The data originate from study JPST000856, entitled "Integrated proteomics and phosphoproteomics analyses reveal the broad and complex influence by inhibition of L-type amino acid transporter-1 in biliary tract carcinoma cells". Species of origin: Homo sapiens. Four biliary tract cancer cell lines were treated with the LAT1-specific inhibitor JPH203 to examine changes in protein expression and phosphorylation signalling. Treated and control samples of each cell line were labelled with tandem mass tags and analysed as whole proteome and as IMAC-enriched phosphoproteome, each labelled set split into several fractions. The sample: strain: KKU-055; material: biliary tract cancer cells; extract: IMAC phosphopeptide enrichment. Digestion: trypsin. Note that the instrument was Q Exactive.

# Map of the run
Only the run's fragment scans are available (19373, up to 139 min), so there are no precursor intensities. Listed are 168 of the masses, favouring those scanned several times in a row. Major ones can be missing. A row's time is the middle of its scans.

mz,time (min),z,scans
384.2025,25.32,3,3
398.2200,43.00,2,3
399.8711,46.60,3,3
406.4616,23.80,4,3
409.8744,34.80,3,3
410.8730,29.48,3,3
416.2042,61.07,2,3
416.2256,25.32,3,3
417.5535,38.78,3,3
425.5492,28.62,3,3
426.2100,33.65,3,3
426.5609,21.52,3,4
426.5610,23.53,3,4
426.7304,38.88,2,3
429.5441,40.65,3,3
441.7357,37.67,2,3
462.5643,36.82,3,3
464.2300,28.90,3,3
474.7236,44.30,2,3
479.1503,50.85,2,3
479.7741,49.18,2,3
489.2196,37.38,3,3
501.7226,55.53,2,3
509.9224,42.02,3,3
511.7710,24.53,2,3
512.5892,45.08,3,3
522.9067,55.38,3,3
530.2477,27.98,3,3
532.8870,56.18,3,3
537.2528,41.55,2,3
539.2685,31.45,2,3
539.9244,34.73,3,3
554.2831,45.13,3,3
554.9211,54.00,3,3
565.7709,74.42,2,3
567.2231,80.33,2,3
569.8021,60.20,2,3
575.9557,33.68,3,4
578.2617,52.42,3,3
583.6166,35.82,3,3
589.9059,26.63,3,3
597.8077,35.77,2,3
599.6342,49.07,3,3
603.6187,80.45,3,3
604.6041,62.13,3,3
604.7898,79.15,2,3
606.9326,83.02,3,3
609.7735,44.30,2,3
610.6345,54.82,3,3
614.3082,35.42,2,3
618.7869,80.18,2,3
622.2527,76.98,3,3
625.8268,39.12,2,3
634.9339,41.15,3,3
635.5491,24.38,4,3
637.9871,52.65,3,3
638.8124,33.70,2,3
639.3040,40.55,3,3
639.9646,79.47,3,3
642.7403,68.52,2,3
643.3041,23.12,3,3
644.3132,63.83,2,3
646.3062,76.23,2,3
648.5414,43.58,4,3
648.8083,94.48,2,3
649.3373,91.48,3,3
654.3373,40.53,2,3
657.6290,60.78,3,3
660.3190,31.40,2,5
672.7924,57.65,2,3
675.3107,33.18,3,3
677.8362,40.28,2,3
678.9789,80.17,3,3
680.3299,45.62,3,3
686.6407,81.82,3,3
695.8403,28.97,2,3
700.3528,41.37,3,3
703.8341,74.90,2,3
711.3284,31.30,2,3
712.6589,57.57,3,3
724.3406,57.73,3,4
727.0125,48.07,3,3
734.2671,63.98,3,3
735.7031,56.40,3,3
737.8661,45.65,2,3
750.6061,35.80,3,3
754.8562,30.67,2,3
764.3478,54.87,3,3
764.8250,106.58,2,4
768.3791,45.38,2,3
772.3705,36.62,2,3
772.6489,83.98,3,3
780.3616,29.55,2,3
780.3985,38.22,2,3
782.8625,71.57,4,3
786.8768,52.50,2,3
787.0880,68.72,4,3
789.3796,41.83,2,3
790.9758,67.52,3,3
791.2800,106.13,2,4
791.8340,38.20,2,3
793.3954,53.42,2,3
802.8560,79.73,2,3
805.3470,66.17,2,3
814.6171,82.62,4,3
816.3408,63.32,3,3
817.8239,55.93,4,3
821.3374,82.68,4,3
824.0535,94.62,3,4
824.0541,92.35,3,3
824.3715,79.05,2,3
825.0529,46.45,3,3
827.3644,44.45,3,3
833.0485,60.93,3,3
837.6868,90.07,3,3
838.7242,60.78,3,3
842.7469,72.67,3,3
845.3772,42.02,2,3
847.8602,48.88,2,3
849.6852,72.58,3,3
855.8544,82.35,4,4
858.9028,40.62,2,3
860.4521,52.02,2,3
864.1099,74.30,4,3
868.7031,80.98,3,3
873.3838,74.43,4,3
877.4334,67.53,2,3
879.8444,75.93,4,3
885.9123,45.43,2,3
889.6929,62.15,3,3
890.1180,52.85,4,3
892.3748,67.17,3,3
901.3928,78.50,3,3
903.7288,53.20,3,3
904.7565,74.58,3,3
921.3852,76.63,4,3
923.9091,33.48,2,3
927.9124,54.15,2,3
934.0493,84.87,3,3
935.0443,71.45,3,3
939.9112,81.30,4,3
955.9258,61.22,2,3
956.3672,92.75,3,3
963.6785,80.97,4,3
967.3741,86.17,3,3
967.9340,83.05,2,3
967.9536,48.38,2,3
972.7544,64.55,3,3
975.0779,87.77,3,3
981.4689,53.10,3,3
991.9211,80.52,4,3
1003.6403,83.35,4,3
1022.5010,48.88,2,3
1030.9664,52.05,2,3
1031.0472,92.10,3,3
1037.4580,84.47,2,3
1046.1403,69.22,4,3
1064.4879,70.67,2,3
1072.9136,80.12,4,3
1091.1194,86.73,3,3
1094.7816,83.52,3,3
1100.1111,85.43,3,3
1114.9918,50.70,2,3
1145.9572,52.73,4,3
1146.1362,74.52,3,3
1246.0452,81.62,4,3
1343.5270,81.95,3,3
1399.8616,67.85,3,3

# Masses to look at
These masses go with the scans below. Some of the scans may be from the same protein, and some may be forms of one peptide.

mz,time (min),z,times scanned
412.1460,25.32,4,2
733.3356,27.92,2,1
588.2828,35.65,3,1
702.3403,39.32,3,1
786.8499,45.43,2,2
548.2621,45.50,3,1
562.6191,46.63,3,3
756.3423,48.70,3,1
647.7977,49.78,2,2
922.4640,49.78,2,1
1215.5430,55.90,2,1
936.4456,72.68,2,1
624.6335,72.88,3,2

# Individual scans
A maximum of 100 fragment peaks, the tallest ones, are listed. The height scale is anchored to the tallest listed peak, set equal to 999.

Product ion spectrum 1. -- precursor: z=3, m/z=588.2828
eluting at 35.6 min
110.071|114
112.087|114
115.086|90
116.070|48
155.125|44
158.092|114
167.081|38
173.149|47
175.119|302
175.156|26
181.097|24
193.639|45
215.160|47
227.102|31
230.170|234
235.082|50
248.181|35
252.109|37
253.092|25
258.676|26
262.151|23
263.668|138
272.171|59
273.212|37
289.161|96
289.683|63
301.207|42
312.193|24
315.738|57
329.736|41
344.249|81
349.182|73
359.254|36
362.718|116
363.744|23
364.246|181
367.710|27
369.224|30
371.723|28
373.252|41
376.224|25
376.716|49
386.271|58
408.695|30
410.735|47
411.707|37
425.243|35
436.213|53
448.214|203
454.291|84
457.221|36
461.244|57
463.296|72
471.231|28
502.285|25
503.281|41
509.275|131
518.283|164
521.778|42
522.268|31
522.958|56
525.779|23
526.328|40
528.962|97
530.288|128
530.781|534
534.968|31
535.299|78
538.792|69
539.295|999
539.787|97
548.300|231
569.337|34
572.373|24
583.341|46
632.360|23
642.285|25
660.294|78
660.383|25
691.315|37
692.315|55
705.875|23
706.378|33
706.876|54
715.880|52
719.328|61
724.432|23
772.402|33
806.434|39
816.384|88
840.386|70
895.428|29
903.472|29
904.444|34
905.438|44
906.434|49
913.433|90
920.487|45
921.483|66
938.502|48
Proposed peptide: [TMT6plex]-RAS[Phospho]PEPPGPESSSR
Certainty: confident, 99%
Explained peaks: y1 175.119; whole tag 230.170; y9-H2O 2+ 448.214; b3-H3PO4 2+ 263.668; imm(R-NH3) 112.087; y1-NH3 158.092; y9 913.433; y8 816.384; y3 349.182; y7 719.328; b1 386.271; y4 436.213; b5-H3PO4 2+ 376.716; b1 2+ 193.639; b3-H3PO4 526.328; y9 2+ 457.221; b6-H3PO4 2+ 425.243; y8 2+ 408.695; y9-H2O 895.428; b4-H3PO4 2+ 312.193; y2 262.151

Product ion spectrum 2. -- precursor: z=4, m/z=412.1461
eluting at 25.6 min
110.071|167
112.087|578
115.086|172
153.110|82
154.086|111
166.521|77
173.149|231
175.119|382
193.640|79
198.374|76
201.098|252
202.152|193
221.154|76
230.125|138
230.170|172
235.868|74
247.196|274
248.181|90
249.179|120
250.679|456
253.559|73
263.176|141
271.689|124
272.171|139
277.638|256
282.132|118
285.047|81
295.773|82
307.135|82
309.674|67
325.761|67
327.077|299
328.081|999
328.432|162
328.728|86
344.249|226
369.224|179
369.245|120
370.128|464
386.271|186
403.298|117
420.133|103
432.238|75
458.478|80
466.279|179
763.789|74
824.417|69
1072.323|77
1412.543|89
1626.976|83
Proposed peptide: no confident match

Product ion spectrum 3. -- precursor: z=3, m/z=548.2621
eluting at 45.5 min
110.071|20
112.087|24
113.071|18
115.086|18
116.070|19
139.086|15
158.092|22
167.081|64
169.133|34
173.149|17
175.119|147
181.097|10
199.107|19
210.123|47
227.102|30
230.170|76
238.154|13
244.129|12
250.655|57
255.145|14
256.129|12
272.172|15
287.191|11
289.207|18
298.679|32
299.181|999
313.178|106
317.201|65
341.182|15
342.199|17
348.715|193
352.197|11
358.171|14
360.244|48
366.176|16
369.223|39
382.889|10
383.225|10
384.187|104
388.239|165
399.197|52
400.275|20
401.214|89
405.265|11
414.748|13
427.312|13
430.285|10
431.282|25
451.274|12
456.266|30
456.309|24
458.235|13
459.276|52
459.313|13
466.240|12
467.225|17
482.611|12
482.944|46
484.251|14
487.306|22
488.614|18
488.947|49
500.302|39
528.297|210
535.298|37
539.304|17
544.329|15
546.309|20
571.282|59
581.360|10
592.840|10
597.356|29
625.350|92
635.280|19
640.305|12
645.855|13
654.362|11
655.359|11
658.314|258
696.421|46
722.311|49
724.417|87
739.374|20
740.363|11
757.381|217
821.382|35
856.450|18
Proposed peptide: [TMT6plex]-SAAS[Phospho]PVVSSM[Oxidation]PER
Certainty: confident, 99%
Explained peaks: y6-CH4SO 658.314; y7-CH4SO 757.381; b4-H3PO4 528.297; b2 388.239; y1 175.119; y3-NH3 384.187; b5-H3PO4 625.350; y3 401.214; b6-H3PO4 724.417; whole tag 230.170; b1 317.201; y5-CH4SO 571.282; b3 459.276; y6 722.311; a2 360.244; y7 821.382; a3 431.282; imm(R-NH3) 112.087; y1-NH3 158.092; y5 635.280; y8-CH4SO 856.450; a1 289.207; y4-CH4SO 484.251

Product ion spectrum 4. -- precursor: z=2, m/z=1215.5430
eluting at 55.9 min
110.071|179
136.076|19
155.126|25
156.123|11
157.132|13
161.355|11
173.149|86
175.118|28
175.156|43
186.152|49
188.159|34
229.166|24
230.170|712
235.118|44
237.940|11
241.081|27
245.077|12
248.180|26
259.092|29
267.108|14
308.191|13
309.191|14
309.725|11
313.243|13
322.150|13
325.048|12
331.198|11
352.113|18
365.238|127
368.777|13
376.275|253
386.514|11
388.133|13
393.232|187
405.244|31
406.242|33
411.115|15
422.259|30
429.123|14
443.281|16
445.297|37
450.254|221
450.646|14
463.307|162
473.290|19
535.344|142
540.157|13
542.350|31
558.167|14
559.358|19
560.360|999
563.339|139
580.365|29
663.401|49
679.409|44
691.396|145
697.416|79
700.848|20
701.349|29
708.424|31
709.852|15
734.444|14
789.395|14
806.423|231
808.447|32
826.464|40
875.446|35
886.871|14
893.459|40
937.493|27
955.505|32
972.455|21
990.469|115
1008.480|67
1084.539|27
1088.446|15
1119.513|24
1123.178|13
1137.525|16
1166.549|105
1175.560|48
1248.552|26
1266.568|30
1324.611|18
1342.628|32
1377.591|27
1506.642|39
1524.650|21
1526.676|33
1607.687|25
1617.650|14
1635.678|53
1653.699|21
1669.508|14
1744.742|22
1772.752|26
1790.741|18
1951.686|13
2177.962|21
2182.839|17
Proposed peptide: [TMT6plex]-YGLQDS[Phospho]DEEEEEHPSK[TMT6plex]
Certainty: confident, 99%
Explained peaks: y3 560.360; whole tag 230.170; y1 376.275; b5 806.423; b2 450.254; b1 393.232; imm(H) 110.071; y2 463.307; b4 691.396; a3 535.344; b3 563.339; a1 365.238; b7-H3PO4 990.469; p-H3PO4 2+ 1166.549; y4 697.416; b12-H3PO4 1635.678; a4 663.401; int. HP 235.118; y4-H2O 679.409; y5 826.464; b11-H3PO4 1506.642; y2-H2O 445.297; b6-H3PO4 875.446; y11-H3PO4 1526.676; y5-H2O 808.447; y9 1342.628; y6 955.505; y3-H2O 542.350; a2 422.259; int. EE 259.092; y7 1084.539; b10-H3PO4 1377.591; int. EE-H2O 241.081; y6-H2O 937.493; b9-H3PO4 1248.552; b13-H3PO4 1772.752; b8-H3PO4 1119.513; imm(Y) 136.076; y9-H2O 1324.611; b7 1088.446; int. EH 267.108; b5-NH3 789.395; b13-H3PO4 2+ 886.871; int. HPS 322.150; int. EEE 388.133; int. DE 245.077

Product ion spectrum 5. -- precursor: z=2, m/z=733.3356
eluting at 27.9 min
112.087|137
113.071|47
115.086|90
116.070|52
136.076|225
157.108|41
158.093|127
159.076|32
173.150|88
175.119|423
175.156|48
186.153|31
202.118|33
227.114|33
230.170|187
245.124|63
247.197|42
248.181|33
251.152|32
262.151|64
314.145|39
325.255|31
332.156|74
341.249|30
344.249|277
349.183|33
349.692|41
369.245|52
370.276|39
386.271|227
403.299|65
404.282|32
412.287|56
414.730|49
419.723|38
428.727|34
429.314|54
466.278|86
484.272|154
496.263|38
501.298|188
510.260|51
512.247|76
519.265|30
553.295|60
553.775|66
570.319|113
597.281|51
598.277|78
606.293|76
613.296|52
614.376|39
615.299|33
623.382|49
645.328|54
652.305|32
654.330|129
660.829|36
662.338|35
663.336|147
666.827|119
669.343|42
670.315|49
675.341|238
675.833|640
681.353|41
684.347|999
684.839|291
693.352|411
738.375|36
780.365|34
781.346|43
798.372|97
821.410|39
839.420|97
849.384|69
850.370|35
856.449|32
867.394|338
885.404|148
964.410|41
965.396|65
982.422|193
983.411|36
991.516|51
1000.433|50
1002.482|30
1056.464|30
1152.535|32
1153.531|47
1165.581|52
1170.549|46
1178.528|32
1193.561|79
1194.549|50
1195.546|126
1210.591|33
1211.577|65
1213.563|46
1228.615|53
Proposed peptide: [TMT6plex]-RDS[Phospho]QGTYSSR
Certainty: confident, 99%
Explained peaks: p-H3PO4 2+ 684.347; y1 175.119; y8-H3PO4 867.394; b1 386.271; imm(Y) 136.076; y9-H3PO4 982.422; b2 501.298; whole tag 230.170; b2-NH3 484.272; imm(R-NH3) 112.087; y1-NH3 158.093; b3-H3PO4 570.319; y7 798.372; y4 512.247; y3-NH3 332.156; b8-H3PO4 2+ 553.775; y2 262.151; y2-NH3 245.124; y5 613.296; b7-H3PO4 2+ 510.260; y6 670.315; y7-NH3 781.346; y1-H2O 157.108; b6-H3PO4 2+ 428.727; y7-H2O 780.365; y3 349.183; int. GT 159.076; y6-H2O 652.305; b6-H3PO4 856.449

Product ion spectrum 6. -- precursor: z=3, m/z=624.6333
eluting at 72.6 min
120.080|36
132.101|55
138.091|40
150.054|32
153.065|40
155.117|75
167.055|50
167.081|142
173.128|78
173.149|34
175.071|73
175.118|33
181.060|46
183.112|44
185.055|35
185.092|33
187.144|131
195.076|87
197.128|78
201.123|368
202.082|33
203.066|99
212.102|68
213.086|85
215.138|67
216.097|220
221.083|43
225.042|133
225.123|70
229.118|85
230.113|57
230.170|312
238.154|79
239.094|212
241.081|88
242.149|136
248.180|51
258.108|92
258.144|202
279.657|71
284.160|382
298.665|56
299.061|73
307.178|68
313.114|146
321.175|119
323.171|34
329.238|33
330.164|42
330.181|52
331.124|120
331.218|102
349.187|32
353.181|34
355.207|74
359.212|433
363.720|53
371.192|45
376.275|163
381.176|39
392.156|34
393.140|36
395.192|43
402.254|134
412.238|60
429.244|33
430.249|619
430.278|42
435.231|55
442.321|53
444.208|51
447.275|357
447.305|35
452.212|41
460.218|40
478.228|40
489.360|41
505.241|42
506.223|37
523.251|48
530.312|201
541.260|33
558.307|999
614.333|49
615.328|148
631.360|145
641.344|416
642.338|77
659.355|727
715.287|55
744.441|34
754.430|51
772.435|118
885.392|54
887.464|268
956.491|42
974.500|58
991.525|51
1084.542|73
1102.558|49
Proposed peptide: [TMT6plex]-EAQTLDSQIQETS[Phospho]I
Certainty: fairly confident, 90%
Other possibilities: [TMT6plex]-EAQTLDSQIQET[Phospho]SI, doubtful, 10%
The fragments leave the site open.
Explained peaks (top candidate): b3 558.307; b4 659.355; b2 430.249; b1 359.212; b4-H2O 641.344; y2-H3PO4 201.123; whole tag 230.170; b6 887.464; int. SQ 216.097; a3 530.312; int. DSQ-H2O 313.114; a4 631.360; int. QI 242.149; a2 402.254; int. TL-CO 187.144; int. DSQ 331.124; b5 772.435; a1 331.218; int. DS 203.066; int. QE 258.108; int. LD 229.118; int. TL-H2O 197.128; int. DS-CO 175.071; b8-H2O 1084.542; int. QT-H2O 212.102; int. TL 215.138; b2-H2O 412.238; b7 974.500; int. QT 230.113; y1 132.101; int. LDSQ 444.208; b5-H2O 754.430; b8 1102.558; int. IQE 371.192; int. TLD 330.164; b7-H2O 956.491; int. DS-H2O 185.055; a5 744.441; int. IQE-H2O 353.181

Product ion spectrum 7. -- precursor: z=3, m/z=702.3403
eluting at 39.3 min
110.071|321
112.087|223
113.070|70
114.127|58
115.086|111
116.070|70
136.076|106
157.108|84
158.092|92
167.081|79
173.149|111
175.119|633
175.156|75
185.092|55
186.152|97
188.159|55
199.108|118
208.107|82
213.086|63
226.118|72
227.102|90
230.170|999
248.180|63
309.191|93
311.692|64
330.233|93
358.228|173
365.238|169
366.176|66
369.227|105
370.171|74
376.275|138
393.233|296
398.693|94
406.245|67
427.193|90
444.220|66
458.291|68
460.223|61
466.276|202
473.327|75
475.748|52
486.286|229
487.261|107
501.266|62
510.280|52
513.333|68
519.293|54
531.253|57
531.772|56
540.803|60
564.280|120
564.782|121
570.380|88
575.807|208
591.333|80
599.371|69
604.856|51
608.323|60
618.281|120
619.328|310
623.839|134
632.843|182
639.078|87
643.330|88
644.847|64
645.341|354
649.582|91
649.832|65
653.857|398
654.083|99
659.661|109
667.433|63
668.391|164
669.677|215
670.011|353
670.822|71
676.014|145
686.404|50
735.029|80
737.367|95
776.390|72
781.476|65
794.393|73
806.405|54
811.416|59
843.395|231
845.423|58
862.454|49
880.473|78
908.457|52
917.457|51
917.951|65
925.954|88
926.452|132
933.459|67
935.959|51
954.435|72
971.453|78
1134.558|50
Proposed peptide: [TMT6plex]-QQLS[Phospho]PDRQPQSSGPDR
Certainty: confident, 99%
Explained peaks: whole tag 230.170; y1 175.119; p-H3PO4 3+ 13C 670.011; y8 843.395; b2 486.286; imm(R-NH3) 112.087; p-H3PO4 3+ 669.677; b1 358.228; b4-H3PO4 668.391; y10 2+ 13C 564.782; y6 618.281; y10 2+ 564.280; a1 330.233; y1-NH3 158.092; y4-NH3 427.193; y1-H2O 157.108; b6-H3PO4 880.473; y9 971.453; y3-NH3 370.171; y9-NH3 954.435; b3 599.371; a2 458.291; y4 444.220; y5 531.253; int. RQPQ 510.280; b7 1134.558

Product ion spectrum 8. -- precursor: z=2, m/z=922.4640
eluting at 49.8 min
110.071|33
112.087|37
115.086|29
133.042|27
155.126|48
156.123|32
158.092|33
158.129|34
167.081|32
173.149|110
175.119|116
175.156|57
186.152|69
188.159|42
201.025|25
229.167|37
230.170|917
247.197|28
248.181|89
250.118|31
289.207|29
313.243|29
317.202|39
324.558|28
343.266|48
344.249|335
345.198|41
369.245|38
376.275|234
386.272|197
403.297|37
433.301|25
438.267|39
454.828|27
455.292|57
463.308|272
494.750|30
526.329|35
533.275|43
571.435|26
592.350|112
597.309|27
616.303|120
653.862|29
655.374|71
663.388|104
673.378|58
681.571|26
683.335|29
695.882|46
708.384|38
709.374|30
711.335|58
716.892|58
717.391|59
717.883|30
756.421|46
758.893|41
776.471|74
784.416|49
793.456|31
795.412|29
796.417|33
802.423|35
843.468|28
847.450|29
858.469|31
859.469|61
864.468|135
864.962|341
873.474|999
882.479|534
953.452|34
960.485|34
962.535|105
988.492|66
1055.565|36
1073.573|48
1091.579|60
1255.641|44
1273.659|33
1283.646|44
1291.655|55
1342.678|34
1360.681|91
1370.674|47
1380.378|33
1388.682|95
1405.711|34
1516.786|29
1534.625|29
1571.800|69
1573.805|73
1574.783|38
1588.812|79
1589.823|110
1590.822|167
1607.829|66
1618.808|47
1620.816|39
Proposed peptide: [TMT6plex]-RS[Phospho]AEEGELAESK[TMT6plex]
Certainty: confident, 99%
Explained peaks: p-H3PO4 2+ 873.474; whole tag 230.170; y2 463.308; y1 376.275; b1 386.272; y3 592.350; y7 962.535; y4 663.388; y11-H3PO4 1360.681; y5 776.471; b4-H3PO4 655.374; y8 1091.579; b2-H3PO4 455.292; y10 1291.655; b5-H3PO4 784.416; y8-H2O 1073.573; b11-H3PO4 1370.674; b10-H3PO4 1283.646; imm(R-NH3) 112.087; b3-H3PO4 526.329; y10-H2O 1273.659

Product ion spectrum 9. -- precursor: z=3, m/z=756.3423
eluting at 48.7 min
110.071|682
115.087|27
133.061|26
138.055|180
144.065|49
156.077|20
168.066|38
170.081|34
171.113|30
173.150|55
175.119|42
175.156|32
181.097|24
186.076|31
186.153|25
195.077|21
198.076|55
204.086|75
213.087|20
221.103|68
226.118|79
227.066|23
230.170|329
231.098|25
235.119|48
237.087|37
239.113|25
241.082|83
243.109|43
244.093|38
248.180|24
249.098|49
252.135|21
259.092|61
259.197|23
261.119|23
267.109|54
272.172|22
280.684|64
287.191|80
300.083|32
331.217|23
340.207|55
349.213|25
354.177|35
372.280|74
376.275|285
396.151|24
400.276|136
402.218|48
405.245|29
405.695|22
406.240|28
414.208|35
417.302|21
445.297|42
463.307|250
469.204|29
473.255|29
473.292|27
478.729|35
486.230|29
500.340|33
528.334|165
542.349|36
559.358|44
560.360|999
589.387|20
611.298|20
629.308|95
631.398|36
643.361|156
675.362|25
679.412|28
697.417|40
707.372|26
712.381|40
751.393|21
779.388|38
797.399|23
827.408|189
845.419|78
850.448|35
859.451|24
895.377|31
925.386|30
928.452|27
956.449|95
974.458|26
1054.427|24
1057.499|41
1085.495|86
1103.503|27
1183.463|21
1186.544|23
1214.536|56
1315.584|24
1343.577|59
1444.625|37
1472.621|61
Compared with scan 4, this peptide measures about 163.07 Da lighter. Shared peaks include that scan's y1, y2, y3 and y4. Moved by the same mass: that scan's b2 to 287.191 (b1 here), b3 to 400.276 (b2 here), b4 to 528.334 (b3 here), b5 to 643.361 (b4 here), b7 to 925.386 (b6 here).
Proposed peptide: [TMT6plex]-GLQDS[Phospho]DEEEEEHPSK[TMT6plex]
Certainty: confident, 99%
Explained peaks: y3 560.360; imm(H) 110.071; whole tag 230.170; y1 376.275; y2 463.307; b6-H3PO4 827.408; b3 528.334; b4 643.361; b2 400.276; b7-H3PO4 956.449; b8-H3PO4 1085.495; int. EE-H2O 241.082; b1 287.191; a2 372.280; y3 2+ 280.684; b11-H3PO4 1472.621; int. EE 259.092; b10-H3PO4 1343.577; b9-H3PO4 1214.536; y4-H2O 2+ 340.207; int. EH 267.109; int. EH-H2O 249.098; int. HP 235.119; y2-H2O 445.297; y4 697.417; b5-H3PO4 712.381; int. QD 244.093; y3-H2O 542.349; a3 500.340; b6 925.386; y4-H2O 679.412; int. EE-CO 231.098; y4 2+ 349.213; int. EH-CO 239.113; int. EEH 396.151; b7 1054.427; a1 259.197; y3-NH3 2+ 272.172; b8 1183.463

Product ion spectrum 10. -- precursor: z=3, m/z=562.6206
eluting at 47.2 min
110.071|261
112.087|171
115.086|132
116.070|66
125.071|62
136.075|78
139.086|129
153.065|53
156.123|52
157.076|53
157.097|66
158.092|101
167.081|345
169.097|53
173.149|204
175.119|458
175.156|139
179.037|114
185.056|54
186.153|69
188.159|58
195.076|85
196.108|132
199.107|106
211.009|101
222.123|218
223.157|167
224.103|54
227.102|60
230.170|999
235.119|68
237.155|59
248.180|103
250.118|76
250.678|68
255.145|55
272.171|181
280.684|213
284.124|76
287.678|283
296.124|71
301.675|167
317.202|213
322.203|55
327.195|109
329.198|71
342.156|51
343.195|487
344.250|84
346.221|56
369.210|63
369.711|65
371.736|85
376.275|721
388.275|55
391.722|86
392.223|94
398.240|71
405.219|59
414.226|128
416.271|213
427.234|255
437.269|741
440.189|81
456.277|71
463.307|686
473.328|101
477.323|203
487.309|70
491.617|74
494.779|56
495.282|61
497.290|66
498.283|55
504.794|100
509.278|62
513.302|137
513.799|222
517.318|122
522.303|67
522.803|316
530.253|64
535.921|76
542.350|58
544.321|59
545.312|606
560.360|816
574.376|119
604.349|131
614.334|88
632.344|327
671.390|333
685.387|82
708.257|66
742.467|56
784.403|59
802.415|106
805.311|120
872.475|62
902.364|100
Proposed peptide: [TMT6plex]-SVESTS[Phospho]PEPSK[TMT6plex]
Certainty: fairly confident, 85%
Other possibilities: [TMT6plex]-SVEST[Phospho]SPEPSK[TMT6plex], doubtful, 15%
The fragments leave the site open.
Explained peaks (top candidate): whole tag 230.170; y3 560.360; y1 376.275; y2 463.307; b3 545.312; y4-H2O 671.390; b4 632.344; y3 2+ 280.684; b2 416.271; b1 317.202; y3-NH3 2+ 272.171; a4 604.349; a3 517.318; b6-H3PO4 802.415; b4-H2O 614.334; y3-H2O 542.350; a2 388.275

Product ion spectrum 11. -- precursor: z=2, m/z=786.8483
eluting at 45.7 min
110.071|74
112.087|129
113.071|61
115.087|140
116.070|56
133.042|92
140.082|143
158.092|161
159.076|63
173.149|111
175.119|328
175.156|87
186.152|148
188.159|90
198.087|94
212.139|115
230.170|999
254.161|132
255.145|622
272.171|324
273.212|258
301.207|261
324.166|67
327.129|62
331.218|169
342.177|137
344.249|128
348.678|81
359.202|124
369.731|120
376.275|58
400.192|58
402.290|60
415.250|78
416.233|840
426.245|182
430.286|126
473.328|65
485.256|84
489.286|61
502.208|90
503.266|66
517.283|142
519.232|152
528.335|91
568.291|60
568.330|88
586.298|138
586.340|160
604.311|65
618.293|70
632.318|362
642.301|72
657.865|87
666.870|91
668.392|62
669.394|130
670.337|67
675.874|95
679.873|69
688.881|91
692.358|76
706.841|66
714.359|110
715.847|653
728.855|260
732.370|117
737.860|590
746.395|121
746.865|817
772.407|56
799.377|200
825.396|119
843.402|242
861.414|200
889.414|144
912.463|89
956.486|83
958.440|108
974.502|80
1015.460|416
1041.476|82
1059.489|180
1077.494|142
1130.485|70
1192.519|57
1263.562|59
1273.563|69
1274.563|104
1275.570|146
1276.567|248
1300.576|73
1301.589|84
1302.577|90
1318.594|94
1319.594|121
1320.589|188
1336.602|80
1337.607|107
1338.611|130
Proposed peptide: [TMT6plex]-ADTS[Phospho]QEIC[Carbamidomethyl]SPR
Certainty: confident, 99%
Explained peaks: whole tag 230.170; b2 416.233; y2-NH3 255.145; p-H3PO4 2+ 737.860; y5 632.318; y1 175.119; y2 272.171; b1 301.207; a1 273.212; b6-H3PO4 843.402; y9-H3PO4 1059.489; y1-NH3 158.092; y4 519.232; y7 889.414; b3 517.283; b4-H3PO4 586.298; y3-NH3 342.177; y2-H2O 254.161; imm(R-NH3) 112.087; y3 359.202; b5-H3PO4 714.359; y8-H3PO4 958.440; imm(C(cam)) 133.042; y4-NH3 502.208; b7-H3PO4 956.486; a3 489.286

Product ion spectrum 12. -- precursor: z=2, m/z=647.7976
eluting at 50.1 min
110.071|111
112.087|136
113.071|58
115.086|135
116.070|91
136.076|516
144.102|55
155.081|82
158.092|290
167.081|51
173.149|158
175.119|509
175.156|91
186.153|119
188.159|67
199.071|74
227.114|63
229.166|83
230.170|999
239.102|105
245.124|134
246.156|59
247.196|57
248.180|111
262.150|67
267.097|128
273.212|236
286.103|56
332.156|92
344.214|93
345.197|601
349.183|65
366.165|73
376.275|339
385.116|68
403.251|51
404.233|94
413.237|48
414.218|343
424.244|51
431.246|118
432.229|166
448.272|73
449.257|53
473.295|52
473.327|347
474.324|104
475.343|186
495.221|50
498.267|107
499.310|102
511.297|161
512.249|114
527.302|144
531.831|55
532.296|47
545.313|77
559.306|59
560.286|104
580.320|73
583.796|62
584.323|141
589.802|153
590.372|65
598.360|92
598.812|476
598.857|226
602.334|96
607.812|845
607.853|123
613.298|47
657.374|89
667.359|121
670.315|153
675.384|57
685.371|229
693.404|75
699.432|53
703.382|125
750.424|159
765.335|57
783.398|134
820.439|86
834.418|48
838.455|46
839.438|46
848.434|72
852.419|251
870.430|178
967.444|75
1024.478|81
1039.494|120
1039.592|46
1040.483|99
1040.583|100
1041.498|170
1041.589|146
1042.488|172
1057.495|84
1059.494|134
Proposed peptide: [TMT6plex]-DS[Phospho]LGTYSSR
Certainty: confident, 99%
Explained peaks: whole tag 230.170; b1 345.197; imm(Y) 136.076; y1 175.119; p-H3PO4 2+ 598.812; b2-H3PO4 414.218; y1-NH3 158.092; y8-H3PO4 852.419; b5-H3PO4 685.371; y6 670.315; b3-H3PO4 527.302; b4-H3PO4 584.323; imm(R-NH3) 112.087; y7 783.398; y2-NH3 245.124; y4 512.249; y3-NH3 332.156; b6-H3PO4 848.434; y2 262.150; y3 349.183; b5-H2O 765.335; y4-NH3 495.221; y5 613.298

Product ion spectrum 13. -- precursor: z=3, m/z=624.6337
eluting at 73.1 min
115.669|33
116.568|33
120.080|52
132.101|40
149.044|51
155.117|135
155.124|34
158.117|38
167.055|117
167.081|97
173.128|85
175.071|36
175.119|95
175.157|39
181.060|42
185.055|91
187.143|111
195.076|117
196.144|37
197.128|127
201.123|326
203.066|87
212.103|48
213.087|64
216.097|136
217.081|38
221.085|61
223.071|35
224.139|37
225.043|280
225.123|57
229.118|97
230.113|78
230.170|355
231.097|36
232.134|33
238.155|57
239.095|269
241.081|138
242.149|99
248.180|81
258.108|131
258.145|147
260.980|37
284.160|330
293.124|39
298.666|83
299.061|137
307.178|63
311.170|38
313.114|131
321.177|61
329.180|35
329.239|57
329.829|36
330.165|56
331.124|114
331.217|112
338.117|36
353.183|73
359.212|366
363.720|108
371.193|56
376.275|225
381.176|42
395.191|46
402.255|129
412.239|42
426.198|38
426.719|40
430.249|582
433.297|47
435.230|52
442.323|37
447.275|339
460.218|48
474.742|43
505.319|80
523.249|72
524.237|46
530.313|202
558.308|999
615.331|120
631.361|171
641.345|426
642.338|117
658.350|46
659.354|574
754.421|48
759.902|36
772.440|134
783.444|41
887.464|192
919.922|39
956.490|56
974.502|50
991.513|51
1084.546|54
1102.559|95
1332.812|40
The same precursor as scan 6. Recurring here: scan 6's b2, b3, b4, b5, b6, b7, b8 and y1.
Proposed peptide: [TMT6plex]-EAQTLDSQIQETS[Phospho]I
Certainty: leaning, 70%
Other possibilities: [TMT6plex]-EAQTLDSQIQET[Phospho]SI, doubtful, 25%
The fragments leave the site open.
Explained peaks (top candidate): b3 558.308; b2 430.249; b4 659.354; b4-H2O 641.345; b1 359.212; whole tag 230.170; y2-H3PO4 201.123; a3 530.313; b6 887.464; a4 631.361; b5 772.440; int. DSQ-H2O 313.114; a2 402.255; int. DSQ 331.124; a1 331.217; b8 1102.559; int. IQE-H2O 353.183; int. TLD 330.165; b7-H2O 956.490; int. IQE 371.193; b8-H2O 1084.546; b7 974.502; b5-H2O 754.421; b2-H2O 412.239; y1 132.101; int. SQI-H2O 311.170; int. SQI 329.180

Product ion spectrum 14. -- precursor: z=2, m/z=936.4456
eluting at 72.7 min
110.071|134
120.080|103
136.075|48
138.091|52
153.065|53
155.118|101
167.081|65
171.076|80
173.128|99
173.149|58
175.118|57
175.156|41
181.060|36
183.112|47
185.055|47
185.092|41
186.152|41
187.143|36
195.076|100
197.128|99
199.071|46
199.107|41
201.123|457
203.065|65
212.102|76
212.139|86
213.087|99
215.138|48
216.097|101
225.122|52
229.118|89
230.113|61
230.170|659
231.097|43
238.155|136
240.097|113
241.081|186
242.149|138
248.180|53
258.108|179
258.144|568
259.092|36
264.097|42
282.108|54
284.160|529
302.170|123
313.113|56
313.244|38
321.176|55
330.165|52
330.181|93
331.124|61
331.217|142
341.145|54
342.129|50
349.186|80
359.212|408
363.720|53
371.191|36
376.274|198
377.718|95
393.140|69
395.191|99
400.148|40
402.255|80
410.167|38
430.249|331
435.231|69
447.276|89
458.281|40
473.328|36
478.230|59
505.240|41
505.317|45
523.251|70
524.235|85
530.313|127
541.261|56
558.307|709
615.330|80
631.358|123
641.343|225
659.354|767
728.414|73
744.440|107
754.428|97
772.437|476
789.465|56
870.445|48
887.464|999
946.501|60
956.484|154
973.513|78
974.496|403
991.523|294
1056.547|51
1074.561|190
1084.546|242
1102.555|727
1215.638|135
Same neutral mass as scan 6, at another charge and at about the same time. Recurring here: scan 6's b1, b2, b3, b4, b5, b6, b7 and b8.
Proposed peptide: [TMT6plex]-EAQTLDSQIQETS[Phospho]I
Certainty: fairly confident, 85%
Other possibilities: [TMT6plex]-EAQTLDSQIQET[Phospho]SI, doubtful, 15%
The fragments leave the site open.
Explained peaks (top candidate): b6 887.464; b4 659.354; b8 1102.555; b3 558.307; whole tag 230.170; b5 772.437; y2-H3PO4 201.123; b1 359.212; b7 974.496; b2 430.249; b8-H2O 1084.546; b4-H2O 641.343; a8 1074.561; int. QE 258.108; b7-H2O 956.484; a1 331.217; int. QI 242.149; b9 1215.638; a3 530.313; a4 631.358; y3-H3PO4 302.170; int. QE-H2O 240.097; a5 744.440; int. SQ 216.097; int. TL-H2O 197.128; int. ET-H2O 213.087; b5-H2O 754.428; int. LD 229.118; a2 402.255; int. QT-H2O 212.102; int. DS 203.065; int. DSQ 331.124; int. QT 230.113; a7 946.501; int. DSQ-H2O 313.113; int. TLD 330.165; int. TL 215.138; b6-NH3 870.445; int. DS-H2O 185.055; int. ET 231.097; y3 400.148; int. IQE 371.191; int. TL-CO 187.143

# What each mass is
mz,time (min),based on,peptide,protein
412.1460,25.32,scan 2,no label,-
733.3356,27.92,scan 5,[TMT6plex]-RDS[Phospho]QGTYSSR,TNKS1BP1
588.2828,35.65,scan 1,[TMT6plex]-RAS[Phospho]PEPPGPESSSR,TNKS1BP1
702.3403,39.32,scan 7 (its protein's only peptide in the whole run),[TMT6plex]-QQLS[Phospho]PDRQPQSSGPDR,KIF13A (rests on one peptide)
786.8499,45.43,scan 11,[TMT6plex]-ADTS[Phospho]QEIC[Carbamidomethyl]SPR,NUP98
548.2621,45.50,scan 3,[TMT6plex]-SAAS[Phospho]PVVSSM[Oxidation]PER,SON
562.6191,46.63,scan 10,[TMT6plex]-SVESTS[Phospho]PEPSK[TMT6plex] (site uncertain),SON
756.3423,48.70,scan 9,[TMT6plex]-GLQDS[Phospho]DEEEEEHPSK[TMT6plex],NUP98
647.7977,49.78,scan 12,[TMT6plex]-DS[Phospho]LGTYSSR,TNKS1BP1
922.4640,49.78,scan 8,[TMT6plex]-RS[Phospho]AEEGELAESK[TMT6plex],TNKS1BP1
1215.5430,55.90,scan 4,[TMT6plex]-YGLQDS[Phospho]DEEEEEHPSK[TMT6plex],NUP98
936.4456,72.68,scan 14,[TMT6plex]-EAQTLDSQIQETS[Phospho]I (site uncertain),MAP4
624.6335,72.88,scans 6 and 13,[TMT6plex]-EAQTLDSQIQETS[Phospho]I (site uncertain),MAP4

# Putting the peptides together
- Scans 1, 5, 8 and 12: 4 peptides of 182 kDa tankyrase-1-binding protein (TNKS1BP1, Q9C0C2). These scans cover residues 670-683, 849-858, 871-879 and 1665-1676 of its 1729 residues.
- Scans 3 and 10: 2 peptides of Protein SON (SON, P18583). These scans cover residues 278-288 and 1766-1778 of its 2426 residues.
- Scans 4, 9 and 11: 3 peptides of Nuclear pore complex protein Nup98-Nup96 (NUP98, P52948). These scans cover residues 883-898 and 1020-1030 of its 1817 residues.